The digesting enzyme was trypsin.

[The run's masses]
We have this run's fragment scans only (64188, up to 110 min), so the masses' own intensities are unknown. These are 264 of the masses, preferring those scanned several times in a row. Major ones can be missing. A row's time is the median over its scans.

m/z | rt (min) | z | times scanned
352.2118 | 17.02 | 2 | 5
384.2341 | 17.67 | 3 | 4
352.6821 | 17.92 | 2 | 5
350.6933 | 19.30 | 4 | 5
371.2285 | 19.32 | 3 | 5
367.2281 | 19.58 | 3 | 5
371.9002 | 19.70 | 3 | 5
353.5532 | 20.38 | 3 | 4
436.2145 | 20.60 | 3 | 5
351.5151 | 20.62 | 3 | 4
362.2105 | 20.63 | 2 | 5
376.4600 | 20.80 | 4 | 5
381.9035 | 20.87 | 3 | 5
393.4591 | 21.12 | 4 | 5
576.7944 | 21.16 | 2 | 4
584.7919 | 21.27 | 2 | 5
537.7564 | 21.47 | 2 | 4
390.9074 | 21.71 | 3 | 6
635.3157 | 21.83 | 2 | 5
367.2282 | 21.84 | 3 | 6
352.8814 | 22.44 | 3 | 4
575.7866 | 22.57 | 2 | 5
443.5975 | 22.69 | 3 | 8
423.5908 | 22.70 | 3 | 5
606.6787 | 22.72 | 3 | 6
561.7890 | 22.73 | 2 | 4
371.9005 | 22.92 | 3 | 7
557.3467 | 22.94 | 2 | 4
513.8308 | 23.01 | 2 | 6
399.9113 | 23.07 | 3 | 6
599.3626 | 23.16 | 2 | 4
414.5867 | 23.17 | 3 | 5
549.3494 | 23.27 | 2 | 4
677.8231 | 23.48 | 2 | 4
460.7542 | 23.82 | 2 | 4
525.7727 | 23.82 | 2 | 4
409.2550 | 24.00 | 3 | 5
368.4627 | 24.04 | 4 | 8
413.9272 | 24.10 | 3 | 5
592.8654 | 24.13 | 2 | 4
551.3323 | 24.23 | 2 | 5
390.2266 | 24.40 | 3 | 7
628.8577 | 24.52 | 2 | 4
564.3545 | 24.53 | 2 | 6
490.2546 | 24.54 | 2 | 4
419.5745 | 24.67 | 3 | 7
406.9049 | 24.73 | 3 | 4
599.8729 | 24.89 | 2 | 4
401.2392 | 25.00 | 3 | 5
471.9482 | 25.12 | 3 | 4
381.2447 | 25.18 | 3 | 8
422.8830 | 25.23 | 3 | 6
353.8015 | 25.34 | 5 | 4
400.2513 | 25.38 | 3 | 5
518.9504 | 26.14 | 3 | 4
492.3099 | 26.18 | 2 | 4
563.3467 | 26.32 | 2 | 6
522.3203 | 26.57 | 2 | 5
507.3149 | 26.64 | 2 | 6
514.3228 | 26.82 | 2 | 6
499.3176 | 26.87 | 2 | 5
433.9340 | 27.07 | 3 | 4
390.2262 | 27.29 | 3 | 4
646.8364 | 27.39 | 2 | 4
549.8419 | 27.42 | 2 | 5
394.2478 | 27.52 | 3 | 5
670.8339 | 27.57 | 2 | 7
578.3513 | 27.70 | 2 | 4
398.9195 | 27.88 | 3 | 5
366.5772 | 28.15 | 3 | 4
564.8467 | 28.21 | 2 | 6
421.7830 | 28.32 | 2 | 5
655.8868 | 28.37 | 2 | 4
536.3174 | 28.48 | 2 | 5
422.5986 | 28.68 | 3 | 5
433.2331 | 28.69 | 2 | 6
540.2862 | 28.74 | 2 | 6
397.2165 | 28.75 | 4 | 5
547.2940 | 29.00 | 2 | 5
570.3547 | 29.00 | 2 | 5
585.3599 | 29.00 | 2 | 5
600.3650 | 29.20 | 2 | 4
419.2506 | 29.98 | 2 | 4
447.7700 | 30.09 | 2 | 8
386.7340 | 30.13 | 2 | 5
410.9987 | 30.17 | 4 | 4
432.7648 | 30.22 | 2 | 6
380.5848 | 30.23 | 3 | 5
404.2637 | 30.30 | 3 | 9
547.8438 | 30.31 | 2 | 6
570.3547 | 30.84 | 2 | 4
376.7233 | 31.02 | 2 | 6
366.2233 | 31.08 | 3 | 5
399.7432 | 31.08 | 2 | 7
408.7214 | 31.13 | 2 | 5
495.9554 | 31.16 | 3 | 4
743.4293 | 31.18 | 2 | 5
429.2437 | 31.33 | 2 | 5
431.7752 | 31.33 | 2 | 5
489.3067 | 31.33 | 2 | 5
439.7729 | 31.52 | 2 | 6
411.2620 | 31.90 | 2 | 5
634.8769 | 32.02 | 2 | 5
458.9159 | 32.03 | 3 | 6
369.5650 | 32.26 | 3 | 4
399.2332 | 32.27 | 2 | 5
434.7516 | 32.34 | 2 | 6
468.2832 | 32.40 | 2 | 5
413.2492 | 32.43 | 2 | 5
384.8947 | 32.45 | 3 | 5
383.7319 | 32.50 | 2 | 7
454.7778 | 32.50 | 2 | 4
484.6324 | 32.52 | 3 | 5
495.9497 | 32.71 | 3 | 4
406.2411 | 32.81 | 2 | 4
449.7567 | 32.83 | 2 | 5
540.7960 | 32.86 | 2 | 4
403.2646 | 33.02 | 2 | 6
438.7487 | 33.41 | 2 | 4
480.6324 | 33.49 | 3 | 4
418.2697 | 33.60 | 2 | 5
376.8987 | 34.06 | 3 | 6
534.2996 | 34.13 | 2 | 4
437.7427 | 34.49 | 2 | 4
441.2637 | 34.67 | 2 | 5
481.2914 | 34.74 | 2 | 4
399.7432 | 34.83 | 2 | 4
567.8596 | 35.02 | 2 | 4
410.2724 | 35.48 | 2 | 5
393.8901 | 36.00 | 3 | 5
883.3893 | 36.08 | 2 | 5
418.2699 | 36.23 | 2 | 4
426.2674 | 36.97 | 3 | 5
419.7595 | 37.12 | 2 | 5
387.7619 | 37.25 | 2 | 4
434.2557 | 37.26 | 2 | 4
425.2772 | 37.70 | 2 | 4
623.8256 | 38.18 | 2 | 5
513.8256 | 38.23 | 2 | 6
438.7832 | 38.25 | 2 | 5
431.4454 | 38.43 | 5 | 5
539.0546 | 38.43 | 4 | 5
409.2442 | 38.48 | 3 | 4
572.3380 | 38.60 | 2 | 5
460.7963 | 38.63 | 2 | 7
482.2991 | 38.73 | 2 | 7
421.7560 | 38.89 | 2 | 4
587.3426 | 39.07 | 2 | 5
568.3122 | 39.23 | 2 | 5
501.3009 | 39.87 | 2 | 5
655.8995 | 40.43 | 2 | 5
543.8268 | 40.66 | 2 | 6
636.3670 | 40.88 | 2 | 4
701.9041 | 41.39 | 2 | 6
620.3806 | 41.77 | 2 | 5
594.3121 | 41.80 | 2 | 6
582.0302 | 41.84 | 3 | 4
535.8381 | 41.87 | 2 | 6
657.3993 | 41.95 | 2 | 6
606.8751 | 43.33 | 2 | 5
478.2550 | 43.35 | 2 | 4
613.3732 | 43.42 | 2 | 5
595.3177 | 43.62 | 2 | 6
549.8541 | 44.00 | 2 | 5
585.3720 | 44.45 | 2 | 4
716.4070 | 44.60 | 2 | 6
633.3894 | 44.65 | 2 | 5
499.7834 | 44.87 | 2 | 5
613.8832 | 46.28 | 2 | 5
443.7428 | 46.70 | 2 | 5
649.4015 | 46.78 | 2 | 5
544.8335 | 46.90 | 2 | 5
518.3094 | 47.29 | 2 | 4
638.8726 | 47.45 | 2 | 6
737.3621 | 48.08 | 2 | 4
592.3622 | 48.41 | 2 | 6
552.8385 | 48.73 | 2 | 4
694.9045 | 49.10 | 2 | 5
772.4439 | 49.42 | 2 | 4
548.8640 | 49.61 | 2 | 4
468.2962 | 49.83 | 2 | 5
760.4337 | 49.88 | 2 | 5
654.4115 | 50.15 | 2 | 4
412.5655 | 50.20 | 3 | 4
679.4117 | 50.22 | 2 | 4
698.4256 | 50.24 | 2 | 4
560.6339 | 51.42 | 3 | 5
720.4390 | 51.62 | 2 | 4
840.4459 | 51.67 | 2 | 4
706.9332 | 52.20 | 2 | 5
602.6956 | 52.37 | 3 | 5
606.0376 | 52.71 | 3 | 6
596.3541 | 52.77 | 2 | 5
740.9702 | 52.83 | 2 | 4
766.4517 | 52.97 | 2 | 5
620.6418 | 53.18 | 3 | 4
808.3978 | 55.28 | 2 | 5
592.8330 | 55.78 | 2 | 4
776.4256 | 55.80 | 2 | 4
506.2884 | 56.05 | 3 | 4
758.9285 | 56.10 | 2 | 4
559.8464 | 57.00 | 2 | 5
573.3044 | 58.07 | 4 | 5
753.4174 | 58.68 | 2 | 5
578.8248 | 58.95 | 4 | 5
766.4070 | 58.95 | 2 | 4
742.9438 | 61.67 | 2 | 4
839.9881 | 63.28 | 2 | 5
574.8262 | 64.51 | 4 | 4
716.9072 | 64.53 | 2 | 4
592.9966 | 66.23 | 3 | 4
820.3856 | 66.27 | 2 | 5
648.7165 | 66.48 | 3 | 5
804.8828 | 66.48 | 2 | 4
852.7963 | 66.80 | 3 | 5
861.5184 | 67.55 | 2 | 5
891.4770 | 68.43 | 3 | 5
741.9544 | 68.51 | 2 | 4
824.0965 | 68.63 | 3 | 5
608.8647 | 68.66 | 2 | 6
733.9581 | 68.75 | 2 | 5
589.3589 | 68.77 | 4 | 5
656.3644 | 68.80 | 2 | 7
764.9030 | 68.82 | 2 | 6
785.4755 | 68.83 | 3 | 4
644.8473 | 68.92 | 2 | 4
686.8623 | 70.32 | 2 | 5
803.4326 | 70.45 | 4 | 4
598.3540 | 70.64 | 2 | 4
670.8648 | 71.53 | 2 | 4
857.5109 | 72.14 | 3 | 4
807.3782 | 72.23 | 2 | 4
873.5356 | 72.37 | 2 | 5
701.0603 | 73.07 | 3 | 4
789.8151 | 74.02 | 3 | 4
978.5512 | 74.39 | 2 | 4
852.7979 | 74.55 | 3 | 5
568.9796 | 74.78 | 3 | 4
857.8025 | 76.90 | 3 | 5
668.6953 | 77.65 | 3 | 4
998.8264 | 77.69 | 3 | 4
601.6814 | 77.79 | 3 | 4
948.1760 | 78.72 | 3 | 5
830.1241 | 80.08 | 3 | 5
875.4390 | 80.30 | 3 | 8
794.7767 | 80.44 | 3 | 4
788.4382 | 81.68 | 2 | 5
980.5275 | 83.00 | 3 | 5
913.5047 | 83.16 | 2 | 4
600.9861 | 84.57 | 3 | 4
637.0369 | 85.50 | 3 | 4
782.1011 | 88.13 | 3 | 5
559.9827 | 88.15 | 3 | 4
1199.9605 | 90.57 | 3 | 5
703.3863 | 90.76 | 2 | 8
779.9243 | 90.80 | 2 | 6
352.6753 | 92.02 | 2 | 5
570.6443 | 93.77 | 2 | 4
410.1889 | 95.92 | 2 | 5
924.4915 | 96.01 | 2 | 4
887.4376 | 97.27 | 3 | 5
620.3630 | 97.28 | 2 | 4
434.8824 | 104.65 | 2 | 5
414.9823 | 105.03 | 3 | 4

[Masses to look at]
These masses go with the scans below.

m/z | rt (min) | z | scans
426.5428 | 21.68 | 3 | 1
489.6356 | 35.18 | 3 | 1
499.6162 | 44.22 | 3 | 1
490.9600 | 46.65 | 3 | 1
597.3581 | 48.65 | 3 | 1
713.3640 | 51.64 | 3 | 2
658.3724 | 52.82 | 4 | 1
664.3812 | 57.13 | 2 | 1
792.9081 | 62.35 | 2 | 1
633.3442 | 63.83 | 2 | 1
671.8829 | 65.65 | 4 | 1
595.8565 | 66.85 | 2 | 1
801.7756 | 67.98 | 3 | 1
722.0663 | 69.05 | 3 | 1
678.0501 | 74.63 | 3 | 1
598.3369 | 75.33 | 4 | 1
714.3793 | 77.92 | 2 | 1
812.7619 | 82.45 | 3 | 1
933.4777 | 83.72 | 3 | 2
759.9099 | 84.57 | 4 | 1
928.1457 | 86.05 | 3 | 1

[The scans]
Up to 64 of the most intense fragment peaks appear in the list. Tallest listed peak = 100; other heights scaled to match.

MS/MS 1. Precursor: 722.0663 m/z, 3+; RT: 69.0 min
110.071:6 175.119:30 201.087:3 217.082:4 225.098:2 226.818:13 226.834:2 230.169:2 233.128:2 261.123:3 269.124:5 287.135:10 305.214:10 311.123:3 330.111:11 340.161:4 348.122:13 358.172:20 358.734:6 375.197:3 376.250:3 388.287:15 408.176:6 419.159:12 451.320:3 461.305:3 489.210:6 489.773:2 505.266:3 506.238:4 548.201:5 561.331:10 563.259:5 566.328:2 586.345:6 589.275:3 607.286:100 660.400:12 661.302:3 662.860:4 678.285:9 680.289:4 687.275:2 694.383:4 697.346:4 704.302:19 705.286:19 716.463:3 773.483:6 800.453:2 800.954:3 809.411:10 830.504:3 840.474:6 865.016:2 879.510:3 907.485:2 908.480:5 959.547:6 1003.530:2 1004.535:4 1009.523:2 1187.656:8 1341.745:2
Sequence: [TMTpro]-AGQVLGELDHK[TMTpro]PYE
Match confidence: fairly confident, 90%
Competing matches: n/a
Marked peaks:
110.071,H immonium
305.214,whole tag
311.123,y2
376.250,b1
408.176,y3
561.331,b3
660.400,b4
662.860,b10++
773.483,b5
830.504,b6
840.474,y4
959.547,b7
1187.656,b9

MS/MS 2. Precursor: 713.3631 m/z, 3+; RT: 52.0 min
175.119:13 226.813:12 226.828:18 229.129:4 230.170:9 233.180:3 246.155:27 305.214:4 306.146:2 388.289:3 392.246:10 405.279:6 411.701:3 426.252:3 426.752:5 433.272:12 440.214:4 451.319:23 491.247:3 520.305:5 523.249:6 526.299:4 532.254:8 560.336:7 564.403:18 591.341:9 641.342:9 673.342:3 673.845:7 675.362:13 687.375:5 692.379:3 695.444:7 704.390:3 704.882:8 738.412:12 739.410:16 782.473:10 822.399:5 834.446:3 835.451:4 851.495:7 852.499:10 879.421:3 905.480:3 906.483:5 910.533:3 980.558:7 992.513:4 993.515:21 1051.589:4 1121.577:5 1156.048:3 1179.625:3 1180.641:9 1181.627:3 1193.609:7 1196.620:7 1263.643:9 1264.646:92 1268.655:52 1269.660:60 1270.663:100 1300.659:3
Sequence: [TMTpro]-SPADM[Oxidation]GTTM[Oxidation]QSMLK[TMTpro]
Match confidence: fairly confident, 90%
Competing matches: n/a
Marked peaks:
305.214,whole tag
392.246,b1
451.319,y1
560.336,b3
564.403,y2
675.362,b4
695.444,y3
782.473,y4
822.399,b5
879.421,b6
910.533,y5
Likely also present: [TMTpro]-QSAFLQAEAR (2+, m/z 712.89): y1 175.119, y2 246.155, b2 520.305, b3 591.341, y6 687.375, b4 738.412, y7 834.446, b5 851.495, y8 905.480, y9 992.513, b8 1179.625

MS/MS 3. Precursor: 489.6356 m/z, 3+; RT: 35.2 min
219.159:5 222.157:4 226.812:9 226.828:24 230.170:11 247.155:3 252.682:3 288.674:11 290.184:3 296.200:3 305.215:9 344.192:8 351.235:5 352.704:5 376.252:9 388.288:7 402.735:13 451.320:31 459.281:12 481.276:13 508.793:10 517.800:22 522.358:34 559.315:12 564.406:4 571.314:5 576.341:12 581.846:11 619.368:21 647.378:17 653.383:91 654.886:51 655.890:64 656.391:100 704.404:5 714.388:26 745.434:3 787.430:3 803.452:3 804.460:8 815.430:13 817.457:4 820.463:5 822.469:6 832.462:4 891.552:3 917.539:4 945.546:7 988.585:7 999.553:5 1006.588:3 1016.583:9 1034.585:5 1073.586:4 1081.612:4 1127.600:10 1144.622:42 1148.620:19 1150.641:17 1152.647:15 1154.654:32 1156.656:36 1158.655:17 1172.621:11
Sequence: [TMTpro]-RDQQLAK[TMTpro]
Match confidence: confident, 98%
Competing matches: n/a
Marked peaks:
288.674,b2++
305.215,whole tag
344.192,b3-NH3++
352.704,b3++
451.320,y1
508.793,b6++
522.358,y2
559.315,b2-NH3
576.341,b2
704.404,b3
804.460,a4
815.430,b4-NH3
832.462,b4
891.552,y5
945.546,b5
988.585,y6-H2O
999.553,b6-NH3
1006.588,y6
1016.583,b6

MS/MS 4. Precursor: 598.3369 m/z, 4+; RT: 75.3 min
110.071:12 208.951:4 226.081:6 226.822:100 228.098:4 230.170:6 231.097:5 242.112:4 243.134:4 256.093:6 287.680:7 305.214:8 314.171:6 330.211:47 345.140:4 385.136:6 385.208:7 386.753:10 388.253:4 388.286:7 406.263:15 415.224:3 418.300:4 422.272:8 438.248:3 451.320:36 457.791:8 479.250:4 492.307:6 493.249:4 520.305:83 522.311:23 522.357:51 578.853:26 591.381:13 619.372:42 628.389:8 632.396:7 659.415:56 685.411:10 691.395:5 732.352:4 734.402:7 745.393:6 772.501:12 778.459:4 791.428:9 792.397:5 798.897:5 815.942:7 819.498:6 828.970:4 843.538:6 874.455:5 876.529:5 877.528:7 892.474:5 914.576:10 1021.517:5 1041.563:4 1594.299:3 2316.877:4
Sequence: [TMTpro]-TNVN[Deamidated]GTENVLEAAIHAK[TMTpro]
Match confidence: confident, 99%
Competing matches: n/a
Marked peaks:
110.071,H immonium
231.097,internal-TE
243.134,internal-LE
305.214,whole tag
314.171,internal-LEA
330.211,y3++
345.140,internal-TEN
385.208,internal-LEAA
386.753,y4++
406.263,b1
422.272,y5++
451.320,y1
457.791,y6++
492.307,a2
520.305,b2
522.311,y7++
522.357,y2
578.853,y8++
591.381,a3
619.372,b3
628.389,y9++
659.415,y3
685.411,y10++
734.402,b4
772.501,y4
791.428,b5
828.970,y13++
843.538,y5
874.455,b6-H2O
892.474,b6
914.576,y6
1021.517,b7

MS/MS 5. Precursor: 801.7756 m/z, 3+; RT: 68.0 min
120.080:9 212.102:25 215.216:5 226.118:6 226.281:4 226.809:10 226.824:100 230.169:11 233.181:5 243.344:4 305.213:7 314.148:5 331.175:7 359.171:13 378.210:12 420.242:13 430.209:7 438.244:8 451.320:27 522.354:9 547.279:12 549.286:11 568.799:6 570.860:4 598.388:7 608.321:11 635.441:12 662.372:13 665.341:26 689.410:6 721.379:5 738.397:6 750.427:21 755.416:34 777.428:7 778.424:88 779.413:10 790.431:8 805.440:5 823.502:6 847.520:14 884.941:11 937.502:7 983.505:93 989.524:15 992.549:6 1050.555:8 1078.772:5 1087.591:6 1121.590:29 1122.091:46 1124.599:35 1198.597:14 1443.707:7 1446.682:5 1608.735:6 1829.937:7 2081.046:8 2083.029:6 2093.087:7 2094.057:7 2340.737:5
Sequence: [TMTpro]-DEIQFYATGARPDLAK[TMTpro]
Match confidence: confident, 99%
Competing matches: n/a
Marked peaks:
120.080,F immonium
305.213,whole tag
420.242,b1
451.320,y1
522.354,y2
549.286,b2
635.441,y3
662.372,b3
790.431,b4
847.520,y5
884.941,b13++
937.502,b5
992.549,y15++

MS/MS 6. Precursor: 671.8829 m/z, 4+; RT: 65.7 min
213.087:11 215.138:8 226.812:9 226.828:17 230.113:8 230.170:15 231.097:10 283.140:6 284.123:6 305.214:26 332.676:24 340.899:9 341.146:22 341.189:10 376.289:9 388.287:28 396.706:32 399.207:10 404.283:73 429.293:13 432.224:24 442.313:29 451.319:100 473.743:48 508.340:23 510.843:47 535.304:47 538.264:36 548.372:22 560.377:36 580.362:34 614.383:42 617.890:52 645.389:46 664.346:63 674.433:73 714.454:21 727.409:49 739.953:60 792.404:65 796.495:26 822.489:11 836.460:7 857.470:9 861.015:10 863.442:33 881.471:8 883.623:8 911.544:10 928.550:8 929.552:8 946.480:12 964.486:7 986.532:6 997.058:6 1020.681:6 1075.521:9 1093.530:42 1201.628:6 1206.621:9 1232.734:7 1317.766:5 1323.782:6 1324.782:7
Sequence: [TMTpro]-TEEQATEIMLDVHK[TMTpro]K[TMTpro]
Match confidence: confident, 99%
Competing matches: n/a
Marked peaks:
213.087,internal-TE-H2O
231.097,internal-TE
305.214,whole tag
340.899,y3+++
442.313,y2++
451.319,y1
510.843,y3++
535.304,b2
560.377,y4++
617.890,y5++
664.346,b3
674.433,y6++
739.953,y7++
792.404,b4
796.495,y8++
861.015,y9++
863.442,b5
883.623,y2
911.544,y10++
946.480,b6-H2O
964.486,b6
1020.681,y3
1075.521,b7-H2O
1093.530,b7
1206.621,b8

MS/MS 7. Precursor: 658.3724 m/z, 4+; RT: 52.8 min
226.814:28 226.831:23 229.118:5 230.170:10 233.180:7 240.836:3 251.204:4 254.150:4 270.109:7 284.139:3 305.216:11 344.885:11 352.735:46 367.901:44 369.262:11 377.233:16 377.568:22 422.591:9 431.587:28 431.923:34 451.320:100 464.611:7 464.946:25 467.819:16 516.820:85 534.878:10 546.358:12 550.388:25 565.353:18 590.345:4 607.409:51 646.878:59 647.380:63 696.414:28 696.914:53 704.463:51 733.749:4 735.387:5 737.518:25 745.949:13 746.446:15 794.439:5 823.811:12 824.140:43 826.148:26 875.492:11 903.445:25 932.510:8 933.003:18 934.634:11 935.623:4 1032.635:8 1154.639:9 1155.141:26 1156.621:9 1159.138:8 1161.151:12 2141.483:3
Sequence: unknown

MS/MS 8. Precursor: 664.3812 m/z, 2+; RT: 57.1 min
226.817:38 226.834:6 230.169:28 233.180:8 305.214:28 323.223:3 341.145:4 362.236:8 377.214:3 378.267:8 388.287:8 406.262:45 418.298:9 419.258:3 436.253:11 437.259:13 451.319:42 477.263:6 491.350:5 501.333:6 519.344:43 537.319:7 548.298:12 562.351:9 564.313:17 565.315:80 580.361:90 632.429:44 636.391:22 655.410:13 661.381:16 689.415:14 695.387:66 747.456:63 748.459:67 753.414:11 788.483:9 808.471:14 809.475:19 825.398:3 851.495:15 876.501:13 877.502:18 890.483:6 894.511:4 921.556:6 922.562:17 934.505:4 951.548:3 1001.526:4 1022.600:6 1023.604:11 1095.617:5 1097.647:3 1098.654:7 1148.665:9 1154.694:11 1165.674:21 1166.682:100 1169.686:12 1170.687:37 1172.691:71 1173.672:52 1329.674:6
Sequence: [TMTpro]-GDVLVYTTR
Match confidence: fairly confident, 90%
Competing matches: n/a
Marked peaks:
305.214,whole tag
362.236,b1
377.214,y3
477.263,b2
689.415,b4
788.483,b5
851.495,y7
951.548,b6

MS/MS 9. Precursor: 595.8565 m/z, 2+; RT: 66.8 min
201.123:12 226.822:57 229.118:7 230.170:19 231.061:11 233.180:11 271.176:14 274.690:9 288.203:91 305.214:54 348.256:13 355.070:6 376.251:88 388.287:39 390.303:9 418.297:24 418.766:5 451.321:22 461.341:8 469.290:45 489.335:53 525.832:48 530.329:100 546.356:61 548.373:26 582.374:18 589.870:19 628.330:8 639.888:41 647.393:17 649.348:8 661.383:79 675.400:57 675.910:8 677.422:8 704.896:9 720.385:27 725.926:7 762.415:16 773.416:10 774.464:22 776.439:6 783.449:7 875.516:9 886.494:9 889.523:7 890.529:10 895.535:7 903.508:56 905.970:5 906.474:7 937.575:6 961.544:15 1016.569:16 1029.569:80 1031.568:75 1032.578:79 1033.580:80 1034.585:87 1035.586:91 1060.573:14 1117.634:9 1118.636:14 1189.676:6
Sequence: unidentified

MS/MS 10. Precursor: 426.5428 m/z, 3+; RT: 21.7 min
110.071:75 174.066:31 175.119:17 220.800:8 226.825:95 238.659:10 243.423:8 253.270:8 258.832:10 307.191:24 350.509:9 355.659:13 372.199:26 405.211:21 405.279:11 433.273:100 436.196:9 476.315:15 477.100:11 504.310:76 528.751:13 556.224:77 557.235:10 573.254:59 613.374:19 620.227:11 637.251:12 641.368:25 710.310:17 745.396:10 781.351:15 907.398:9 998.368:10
Sequence: no confident match

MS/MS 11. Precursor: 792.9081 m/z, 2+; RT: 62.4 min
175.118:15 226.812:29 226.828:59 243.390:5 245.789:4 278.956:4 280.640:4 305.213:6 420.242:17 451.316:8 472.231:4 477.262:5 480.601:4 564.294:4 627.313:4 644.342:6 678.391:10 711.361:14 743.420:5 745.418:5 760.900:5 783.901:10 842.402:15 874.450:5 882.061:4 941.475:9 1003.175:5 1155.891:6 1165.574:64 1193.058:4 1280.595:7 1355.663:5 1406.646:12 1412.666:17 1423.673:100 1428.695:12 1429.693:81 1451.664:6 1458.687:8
Sequence: [TMTpro]-DGSFMVNANGLR
Match confidence: confident, 99%
Competing matches: n/a
Marked peaks:
175.118,y1
305.213,whole tag
420.242,b1
477.262,b2
564.294,b3
627.313,y6-NH3
644.342,y6
711.361,b4
743.420,y7
783.901,parent-H2O++
842.402,b5
874.450,y8
941.475,b6
1165.574,y11
1280.595,b10-NH3

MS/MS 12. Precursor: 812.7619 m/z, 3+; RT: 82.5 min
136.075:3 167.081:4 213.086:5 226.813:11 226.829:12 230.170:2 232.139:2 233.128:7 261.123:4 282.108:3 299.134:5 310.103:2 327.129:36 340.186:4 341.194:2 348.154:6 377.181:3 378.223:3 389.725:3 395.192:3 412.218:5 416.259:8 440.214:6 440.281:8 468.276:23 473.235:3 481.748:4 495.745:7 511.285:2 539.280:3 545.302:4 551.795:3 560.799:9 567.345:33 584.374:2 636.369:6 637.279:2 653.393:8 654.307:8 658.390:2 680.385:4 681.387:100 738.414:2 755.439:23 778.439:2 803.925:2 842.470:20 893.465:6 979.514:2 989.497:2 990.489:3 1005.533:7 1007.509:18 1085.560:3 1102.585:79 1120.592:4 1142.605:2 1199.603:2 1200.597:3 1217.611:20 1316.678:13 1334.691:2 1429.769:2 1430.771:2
Sequence: [TMTpro]-YVNPN[Deamidated]NIVDPYSPLELAGR
Match confidence: fairly confident, 95%
Competing matches: n/a
Marked peaks:
136.075,Y immonium
213.086,internal-PN[Deamidated]
232.139,y2
233.128,internal-PY-CO
261.123,internal-PY
327.129,internal-NPN[Deamidated]
340.186,internal-PLE
348.154,internal-PYS
378.223,y7++
416.259,y4
440.214,internal-PN[Deamidated]NI
440.281,a1
468.276,b1
539.280,internal-PN[Deamidated]NIV
545.302,y5
551.795,y10++
567.345,b2
653.393,a3
654.307,internal-PN[Deamidated]NIVD
658.390,y6
681.387,b3
738.414,y7-NH3
755.439,y7
778.439,b4
842.470,y8
893.465,b5
979.514,a6
989.497,b6-H2O
990.489,b6-NH3
1005.533,y9
1007.509,b6
1085.560,y10-NH3
1102.585,y10
1120.592,b7
1199.603,y11-H2O
1217.611,y11
1316.678,y12
1334.691,b9
1429.769,y13
1430.771,y13 iso1

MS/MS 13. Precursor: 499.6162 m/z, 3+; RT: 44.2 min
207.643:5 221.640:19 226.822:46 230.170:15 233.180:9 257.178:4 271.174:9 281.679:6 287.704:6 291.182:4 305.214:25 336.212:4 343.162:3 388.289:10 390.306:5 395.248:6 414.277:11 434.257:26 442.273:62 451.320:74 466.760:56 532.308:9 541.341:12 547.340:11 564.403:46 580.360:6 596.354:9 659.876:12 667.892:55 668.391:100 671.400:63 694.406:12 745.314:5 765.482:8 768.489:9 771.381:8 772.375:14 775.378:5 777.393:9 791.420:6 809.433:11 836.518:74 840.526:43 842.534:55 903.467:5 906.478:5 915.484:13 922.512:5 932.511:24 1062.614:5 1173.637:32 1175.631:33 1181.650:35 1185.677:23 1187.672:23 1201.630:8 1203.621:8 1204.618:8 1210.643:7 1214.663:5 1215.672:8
Sequence: [TMTpro]-HVFDGGEK[TMTpro]
Match confidence: fairly confident, 85%
Competing matches: none of these, doubtful, 15%
Marked peaks:
221.640,b1++
271.174,b2++
281.679,y2-H2O++
305.214,whole tag
414.277,a1
442.273,b1
451.320,y1
541.341,b2
580.360,y2
694.406,y4
791.420,y5-H2O
809.433,y5

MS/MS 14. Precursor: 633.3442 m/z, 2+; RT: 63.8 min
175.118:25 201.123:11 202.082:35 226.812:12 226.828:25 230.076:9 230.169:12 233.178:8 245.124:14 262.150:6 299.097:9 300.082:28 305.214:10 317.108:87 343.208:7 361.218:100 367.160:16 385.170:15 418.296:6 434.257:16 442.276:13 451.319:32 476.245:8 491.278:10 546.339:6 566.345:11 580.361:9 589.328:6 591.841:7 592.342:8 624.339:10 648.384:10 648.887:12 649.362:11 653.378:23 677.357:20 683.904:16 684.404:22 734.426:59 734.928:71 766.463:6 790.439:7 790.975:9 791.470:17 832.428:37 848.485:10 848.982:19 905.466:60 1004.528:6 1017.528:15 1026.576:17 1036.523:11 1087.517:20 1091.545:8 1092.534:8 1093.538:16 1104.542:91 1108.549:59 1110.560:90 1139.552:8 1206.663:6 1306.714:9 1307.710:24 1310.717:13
Sequence: [TMTpro]-EGWLDVSR
Match confidence: confident, 99%
Competing matches: n/a
Marked peaks:
175.118,y1
245.124,y2-NH3
262.150,y2
305.214,whole tag
343.208,y3-H2O
361.218,y3
434.257,b1
476.245,y4
491.278,b2
589.328,y5
624.339,parent-H2O++
649.362,a3
677.357,b3
790.439,b4
832.428,y7
905.466,b5
1004.528,b6

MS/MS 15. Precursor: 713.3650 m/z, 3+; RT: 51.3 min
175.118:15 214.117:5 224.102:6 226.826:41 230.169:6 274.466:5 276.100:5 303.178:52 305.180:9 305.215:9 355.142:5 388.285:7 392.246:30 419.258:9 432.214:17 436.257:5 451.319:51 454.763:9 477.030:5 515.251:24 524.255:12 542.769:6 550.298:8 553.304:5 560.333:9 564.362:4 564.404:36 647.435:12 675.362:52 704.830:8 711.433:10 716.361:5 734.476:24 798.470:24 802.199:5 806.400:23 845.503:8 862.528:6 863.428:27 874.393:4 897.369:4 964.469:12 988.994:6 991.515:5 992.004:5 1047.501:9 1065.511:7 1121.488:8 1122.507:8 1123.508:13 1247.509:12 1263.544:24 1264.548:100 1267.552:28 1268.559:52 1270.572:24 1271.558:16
The same precursor as scan 2. A modification may sit on another residue here, which would move the fragments between the two sites. The peaks in common include scan 2's b1, b3, b4, y1 and y2.
Sequence: [TMTpro]-SPADMGTTM[Oxidation]QSM[Oxidation]LK[TMTpro]
Match confidence: confident, 99%
Competing matches: n/a
Marked peaks:
305.215,whole tag
392.246,b1
451.319,y1
454.763,y5-H2O++
560.333,b3
564.404,y2
647.435,y3-CH4SO
675.362,b4
711.433,y3
734.476,y4-CH4SO
798.470,y4
806.400,b5
862.528,y5-CH4SO
863.428,b6
964.469,b7
1047.501,b8-H2O
1065.511,b8

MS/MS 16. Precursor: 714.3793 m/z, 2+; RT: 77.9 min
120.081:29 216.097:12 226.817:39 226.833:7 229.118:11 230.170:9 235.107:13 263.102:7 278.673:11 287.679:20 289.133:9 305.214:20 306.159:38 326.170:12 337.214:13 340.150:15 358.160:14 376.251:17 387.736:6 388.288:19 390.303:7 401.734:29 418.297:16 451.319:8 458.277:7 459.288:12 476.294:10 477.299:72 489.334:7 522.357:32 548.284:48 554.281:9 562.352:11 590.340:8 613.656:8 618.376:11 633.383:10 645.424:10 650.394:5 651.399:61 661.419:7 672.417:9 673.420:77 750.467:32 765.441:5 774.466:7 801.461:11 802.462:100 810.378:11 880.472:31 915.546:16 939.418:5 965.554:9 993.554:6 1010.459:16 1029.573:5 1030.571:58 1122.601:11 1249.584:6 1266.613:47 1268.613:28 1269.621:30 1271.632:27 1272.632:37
Sequence: [TMTpro]-IAEFDLEMR
Match confidence: confident, 99%
Competing matches: n/a
Marked peaks:
120.081,F immonium
289.133,y2-NH3
305.214,whole tag
306.159,y2
390.303,a1
418.297,b1
489.334,b2
548.284,y4
618.376,b3
765.441,b4
810.378,y6
880.472,b5
939.418,y7
993.554,b6
1010.459,y8
1122.601,b7
Likely also present: [TMTpro]-ATPVELDFSQVEK[TMTpro]A (3+, m/z 714.74): b2 477.299, y2 522.357, y3 651.399, b4 673.420, y4 750.467, b5 802.462, b6 915.546, y6 965.554, b7 1030.571

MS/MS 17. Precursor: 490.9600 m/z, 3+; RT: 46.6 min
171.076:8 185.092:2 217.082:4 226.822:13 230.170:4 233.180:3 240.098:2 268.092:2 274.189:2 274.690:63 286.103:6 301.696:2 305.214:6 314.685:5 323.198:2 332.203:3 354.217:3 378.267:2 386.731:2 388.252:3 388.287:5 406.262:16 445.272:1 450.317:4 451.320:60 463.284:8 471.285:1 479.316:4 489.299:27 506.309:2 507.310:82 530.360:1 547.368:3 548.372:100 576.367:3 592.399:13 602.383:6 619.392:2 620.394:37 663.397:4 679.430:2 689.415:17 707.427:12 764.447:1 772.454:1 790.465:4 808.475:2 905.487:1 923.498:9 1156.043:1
Sequence: [TMTpro]-TTLSTDPK[TMTpro]
Match confidence: confident, 99%
Competing matches: n/a
Marked peaks:
217.082,internal-TD
274.690,y2++
305.214,whole tag
323.198,y3-H2O++
332.203,y3++
378.267,a1
406.262,b1
451.320,y1
479.316,a2
489.299,b2-H2O
507.310,b2
530.360,y2-H2O
548.372,y2
592.399,a3
602.383,b3-H2O
620.394,b3
663.397,y3
679.430,a4
689.415,b4-H2O
707.427,b4
764.447,y4
790.465,b5-H2O
808.475,b5
905.487,b6-H2O
923.498,b6

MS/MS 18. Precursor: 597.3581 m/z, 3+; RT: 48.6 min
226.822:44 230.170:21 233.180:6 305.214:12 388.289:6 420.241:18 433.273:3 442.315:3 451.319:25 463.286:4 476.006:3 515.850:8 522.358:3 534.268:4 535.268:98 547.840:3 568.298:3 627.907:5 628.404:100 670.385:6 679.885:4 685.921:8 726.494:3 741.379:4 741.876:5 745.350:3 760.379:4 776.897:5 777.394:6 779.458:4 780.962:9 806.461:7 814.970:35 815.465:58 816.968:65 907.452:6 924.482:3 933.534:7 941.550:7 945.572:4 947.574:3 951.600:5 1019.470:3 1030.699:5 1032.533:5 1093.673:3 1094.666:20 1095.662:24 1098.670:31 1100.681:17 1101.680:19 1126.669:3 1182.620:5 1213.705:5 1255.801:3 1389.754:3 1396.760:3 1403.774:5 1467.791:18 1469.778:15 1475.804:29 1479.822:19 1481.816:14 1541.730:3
Sequence: [TMTpro]-DDPQFK[TMTpro]K[TMTpro]
Match confidence: confident, 99%
Competing matches: n/a
Marked peaks:
305.214,whole tag
420.241,b1
442.315,y2++
451.319,y1
515.850,y3++
535.268,b2
628.404,y5++
670.385,b6++
685.921,y6++
760.379,b4
907.452,b5
1030.699,y3
1255.801,y5

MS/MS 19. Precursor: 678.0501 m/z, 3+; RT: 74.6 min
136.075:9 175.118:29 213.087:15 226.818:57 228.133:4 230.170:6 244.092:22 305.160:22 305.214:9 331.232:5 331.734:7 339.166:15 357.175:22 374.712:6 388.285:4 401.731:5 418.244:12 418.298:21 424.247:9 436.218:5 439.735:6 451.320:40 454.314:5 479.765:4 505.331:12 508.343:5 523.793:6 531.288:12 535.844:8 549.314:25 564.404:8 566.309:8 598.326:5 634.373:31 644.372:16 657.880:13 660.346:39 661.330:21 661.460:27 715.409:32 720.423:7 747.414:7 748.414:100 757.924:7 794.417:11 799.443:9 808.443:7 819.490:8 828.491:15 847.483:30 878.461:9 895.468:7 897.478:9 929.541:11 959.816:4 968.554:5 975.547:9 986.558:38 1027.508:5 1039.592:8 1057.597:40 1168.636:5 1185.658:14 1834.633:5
Sequence: [TMTpro]-ISENVQAGTLALNLER
Match confidence: confident, 99%
Competing matches: n/a
Marked peaks:
175.118,y1
228.133,internal-VQ
244.092,internal-EN
305.214,whole tag
339.166,internal-NLE-H2O
357.175,internal-NLE
418.298,b1
505.331,b2
531.288,y4
634.373,b3
644.372,y5
715.409,y6
720.423,a4
748.414,b4
819.490,a5
828.491,y7
847.483,b5
929.541,y8
968.554,y9-H2O
975.547,b6
986.558,y9
1039.592,y10-H2O
1057.597,y10
1168.636,y11-NH3
1185.658,y11

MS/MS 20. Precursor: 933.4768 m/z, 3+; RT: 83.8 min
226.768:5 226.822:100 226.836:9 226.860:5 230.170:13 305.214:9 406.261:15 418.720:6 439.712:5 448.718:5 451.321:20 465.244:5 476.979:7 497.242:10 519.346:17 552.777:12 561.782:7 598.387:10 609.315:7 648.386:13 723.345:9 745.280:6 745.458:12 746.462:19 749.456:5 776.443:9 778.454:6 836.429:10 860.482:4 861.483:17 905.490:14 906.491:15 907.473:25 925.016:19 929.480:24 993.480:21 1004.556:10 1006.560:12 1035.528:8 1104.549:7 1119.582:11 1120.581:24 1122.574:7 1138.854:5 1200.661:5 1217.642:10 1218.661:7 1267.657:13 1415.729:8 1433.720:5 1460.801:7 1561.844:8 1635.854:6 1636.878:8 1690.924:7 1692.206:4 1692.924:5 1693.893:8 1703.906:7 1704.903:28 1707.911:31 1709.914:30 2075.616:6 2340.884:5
Sequence: [TMTpro]-SESDLAQSLDTLQLPPGVTM[Oxidation]GYR
Match confidence: fairly confident, 90%
Competing matches: n/a
Marked peaks:
305.214,whole tag
439.712,y8-H2O++
448.718,y8++
465.244,y9-CH4SO++
497.242,y9++
723.345,b4
836.429,b5
907.473,b6
929.480,y9-CH4SO
993.480,y9
1035.528,b7
1104.549,b8-H2O
1217.642,b9-H2O
1433.720,b11-H2O
Likely also present: [TMTpro]-TLEQEVDFFK[TMTpro] (2+, m/z 932.52): y1 451.321, b2 519.346, y2 598.387, b3 648.386, y3 745.458, b4 776.443, y4 860.482, b5 905.490, b6 1004.556, b7 1119.582

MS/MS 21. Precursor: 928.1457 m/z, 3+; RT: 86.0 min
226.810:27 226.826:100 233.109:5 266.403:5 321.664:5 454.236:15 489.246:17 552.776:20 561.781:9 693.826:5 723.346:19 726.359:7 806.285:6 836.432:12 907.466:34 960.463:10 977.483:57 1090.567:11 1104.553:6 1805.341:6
Against scan 20, the neutral mass is about 15.99 Da lighter. Recurring here: that scan's b4, b5 and b6. Moved by the same mass, divided by the ion's charge: scan 20's y9 to 977.483, y9++ to 489.246.
Sequence: [TMTpro]-SESDLAQSLDTLQLPPGVTMGYR
Match confidence: fairly confident, 90%
Competing matches: n/a
Marked peaks:
489.246,y9++
723.346,b4
726.359,y6
836.432,b5
907.466,b6
960.463,y9-NH3
977.483,y9
1090.567,y10
1104.553,b8-H2O

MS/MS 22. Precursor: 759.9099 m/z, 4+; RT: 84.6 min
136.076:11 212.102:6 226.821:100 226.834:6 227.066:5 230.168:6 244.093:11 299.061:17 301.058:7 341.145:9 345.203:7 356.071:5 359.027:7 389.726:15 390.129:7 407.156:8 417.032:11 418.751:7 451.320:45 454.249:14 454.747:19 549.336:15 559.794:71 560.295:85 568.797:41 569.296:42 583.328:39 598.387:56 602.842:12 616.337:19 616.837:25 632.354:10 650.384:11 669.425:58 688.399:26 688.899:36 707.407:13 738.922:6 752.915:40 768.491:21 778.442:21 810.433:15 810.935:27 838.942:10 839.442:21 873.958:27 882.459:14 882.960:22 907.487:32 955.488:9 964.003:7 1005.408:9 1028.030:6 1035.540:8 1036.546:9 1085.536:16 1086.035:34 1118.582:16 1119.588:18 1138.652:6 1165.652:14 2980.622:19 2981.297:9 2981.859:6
Sequence: [TMTpro]-RFLDESLPLEN[Deamidated]GSYQDVVAFK[TMTpro]
Match confidence: confident, 98%
Competing matches: n/a
Marked peaks:
136.076,Y immonium
407.156,internal-YQD
418.751,b4++
451.320,y1
583.328,b7++
598.387,y2
669.425,y3
688.399,b9++
688.899,b9++ iso1
752.915,b10++
768.491,y4
810.433,b11++
810.935,b11++ iso1
838.942,b12++
882.459,b13++
882.960,b13++ iso1
1028.030,b15++
1035.540,b6-NH3
1036.546,y16++
1085.536,b16++
1086.035,b16++ iso1
1165.652,b7

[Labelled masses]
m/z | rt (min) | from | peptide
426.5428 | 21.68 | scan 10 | no label
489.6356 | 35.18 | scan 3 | [TMTpro]-RDQQLAK[TMTpro]
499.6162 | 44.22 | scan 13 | [TMTpro]-HVFDGGEK[TMTpro]
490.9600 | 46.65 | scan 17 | [TMTpro]-TTLSTDPK[TMTpro]
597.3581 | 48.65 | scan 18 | [TMTpro]-DDPQFK[TMTpro]K[TMTpro]
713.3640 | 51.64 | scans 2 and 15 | [TMTpro]-SPADMGTTM[Oxidation]QSM[Oxidation]LK[TMTpro]
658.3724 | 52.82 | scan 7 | no label
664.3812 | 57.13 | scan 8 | [TMTpro]-GDVLVYTTR
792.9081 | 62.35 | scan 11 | [TMTpro]-DGSFMVNANGLR
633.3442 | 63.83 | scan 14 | [TMTpro]-EGWLDVSR
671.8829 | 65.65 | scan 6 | [TMTpro]-TEEQATEIMLDVHK[TMTpro]K[TMTpro]
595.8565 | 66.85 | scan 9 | no label
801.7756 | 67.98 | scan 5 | [TMTpro]-DEIQFYATGARPDLAK[TMTpro]
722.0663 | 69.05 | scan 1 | [TMTpro]-AGQVLGELDHK[TMTpro]PYE
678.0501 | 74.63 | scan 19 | [TMTpro]-ISENVQAGTLALNLER
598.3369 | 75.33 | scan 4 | [TMTpro]-TNVN[Deamidated]GTENVLEAAIHAK[TMTpro]
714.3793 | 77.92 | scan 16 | [TMTpro]-IAEFDLEMR
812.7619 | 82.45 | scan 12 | [TMTpro]-YVNPN[Deamidated]NIVDPYSPLELAGR
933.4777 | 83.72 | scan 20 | [TMTpro]-SESDLAQSLDTLQLPPGVTM[Oxidation]GYR
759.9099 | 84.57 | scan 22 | [TMTpro]-RFLDESLPLEN[Deamidated]GSYQDVVAFK[TMTpro]
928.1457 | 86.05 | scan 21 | [TMTpro]-SESDLAQSLDTLQLPPGVTMGYR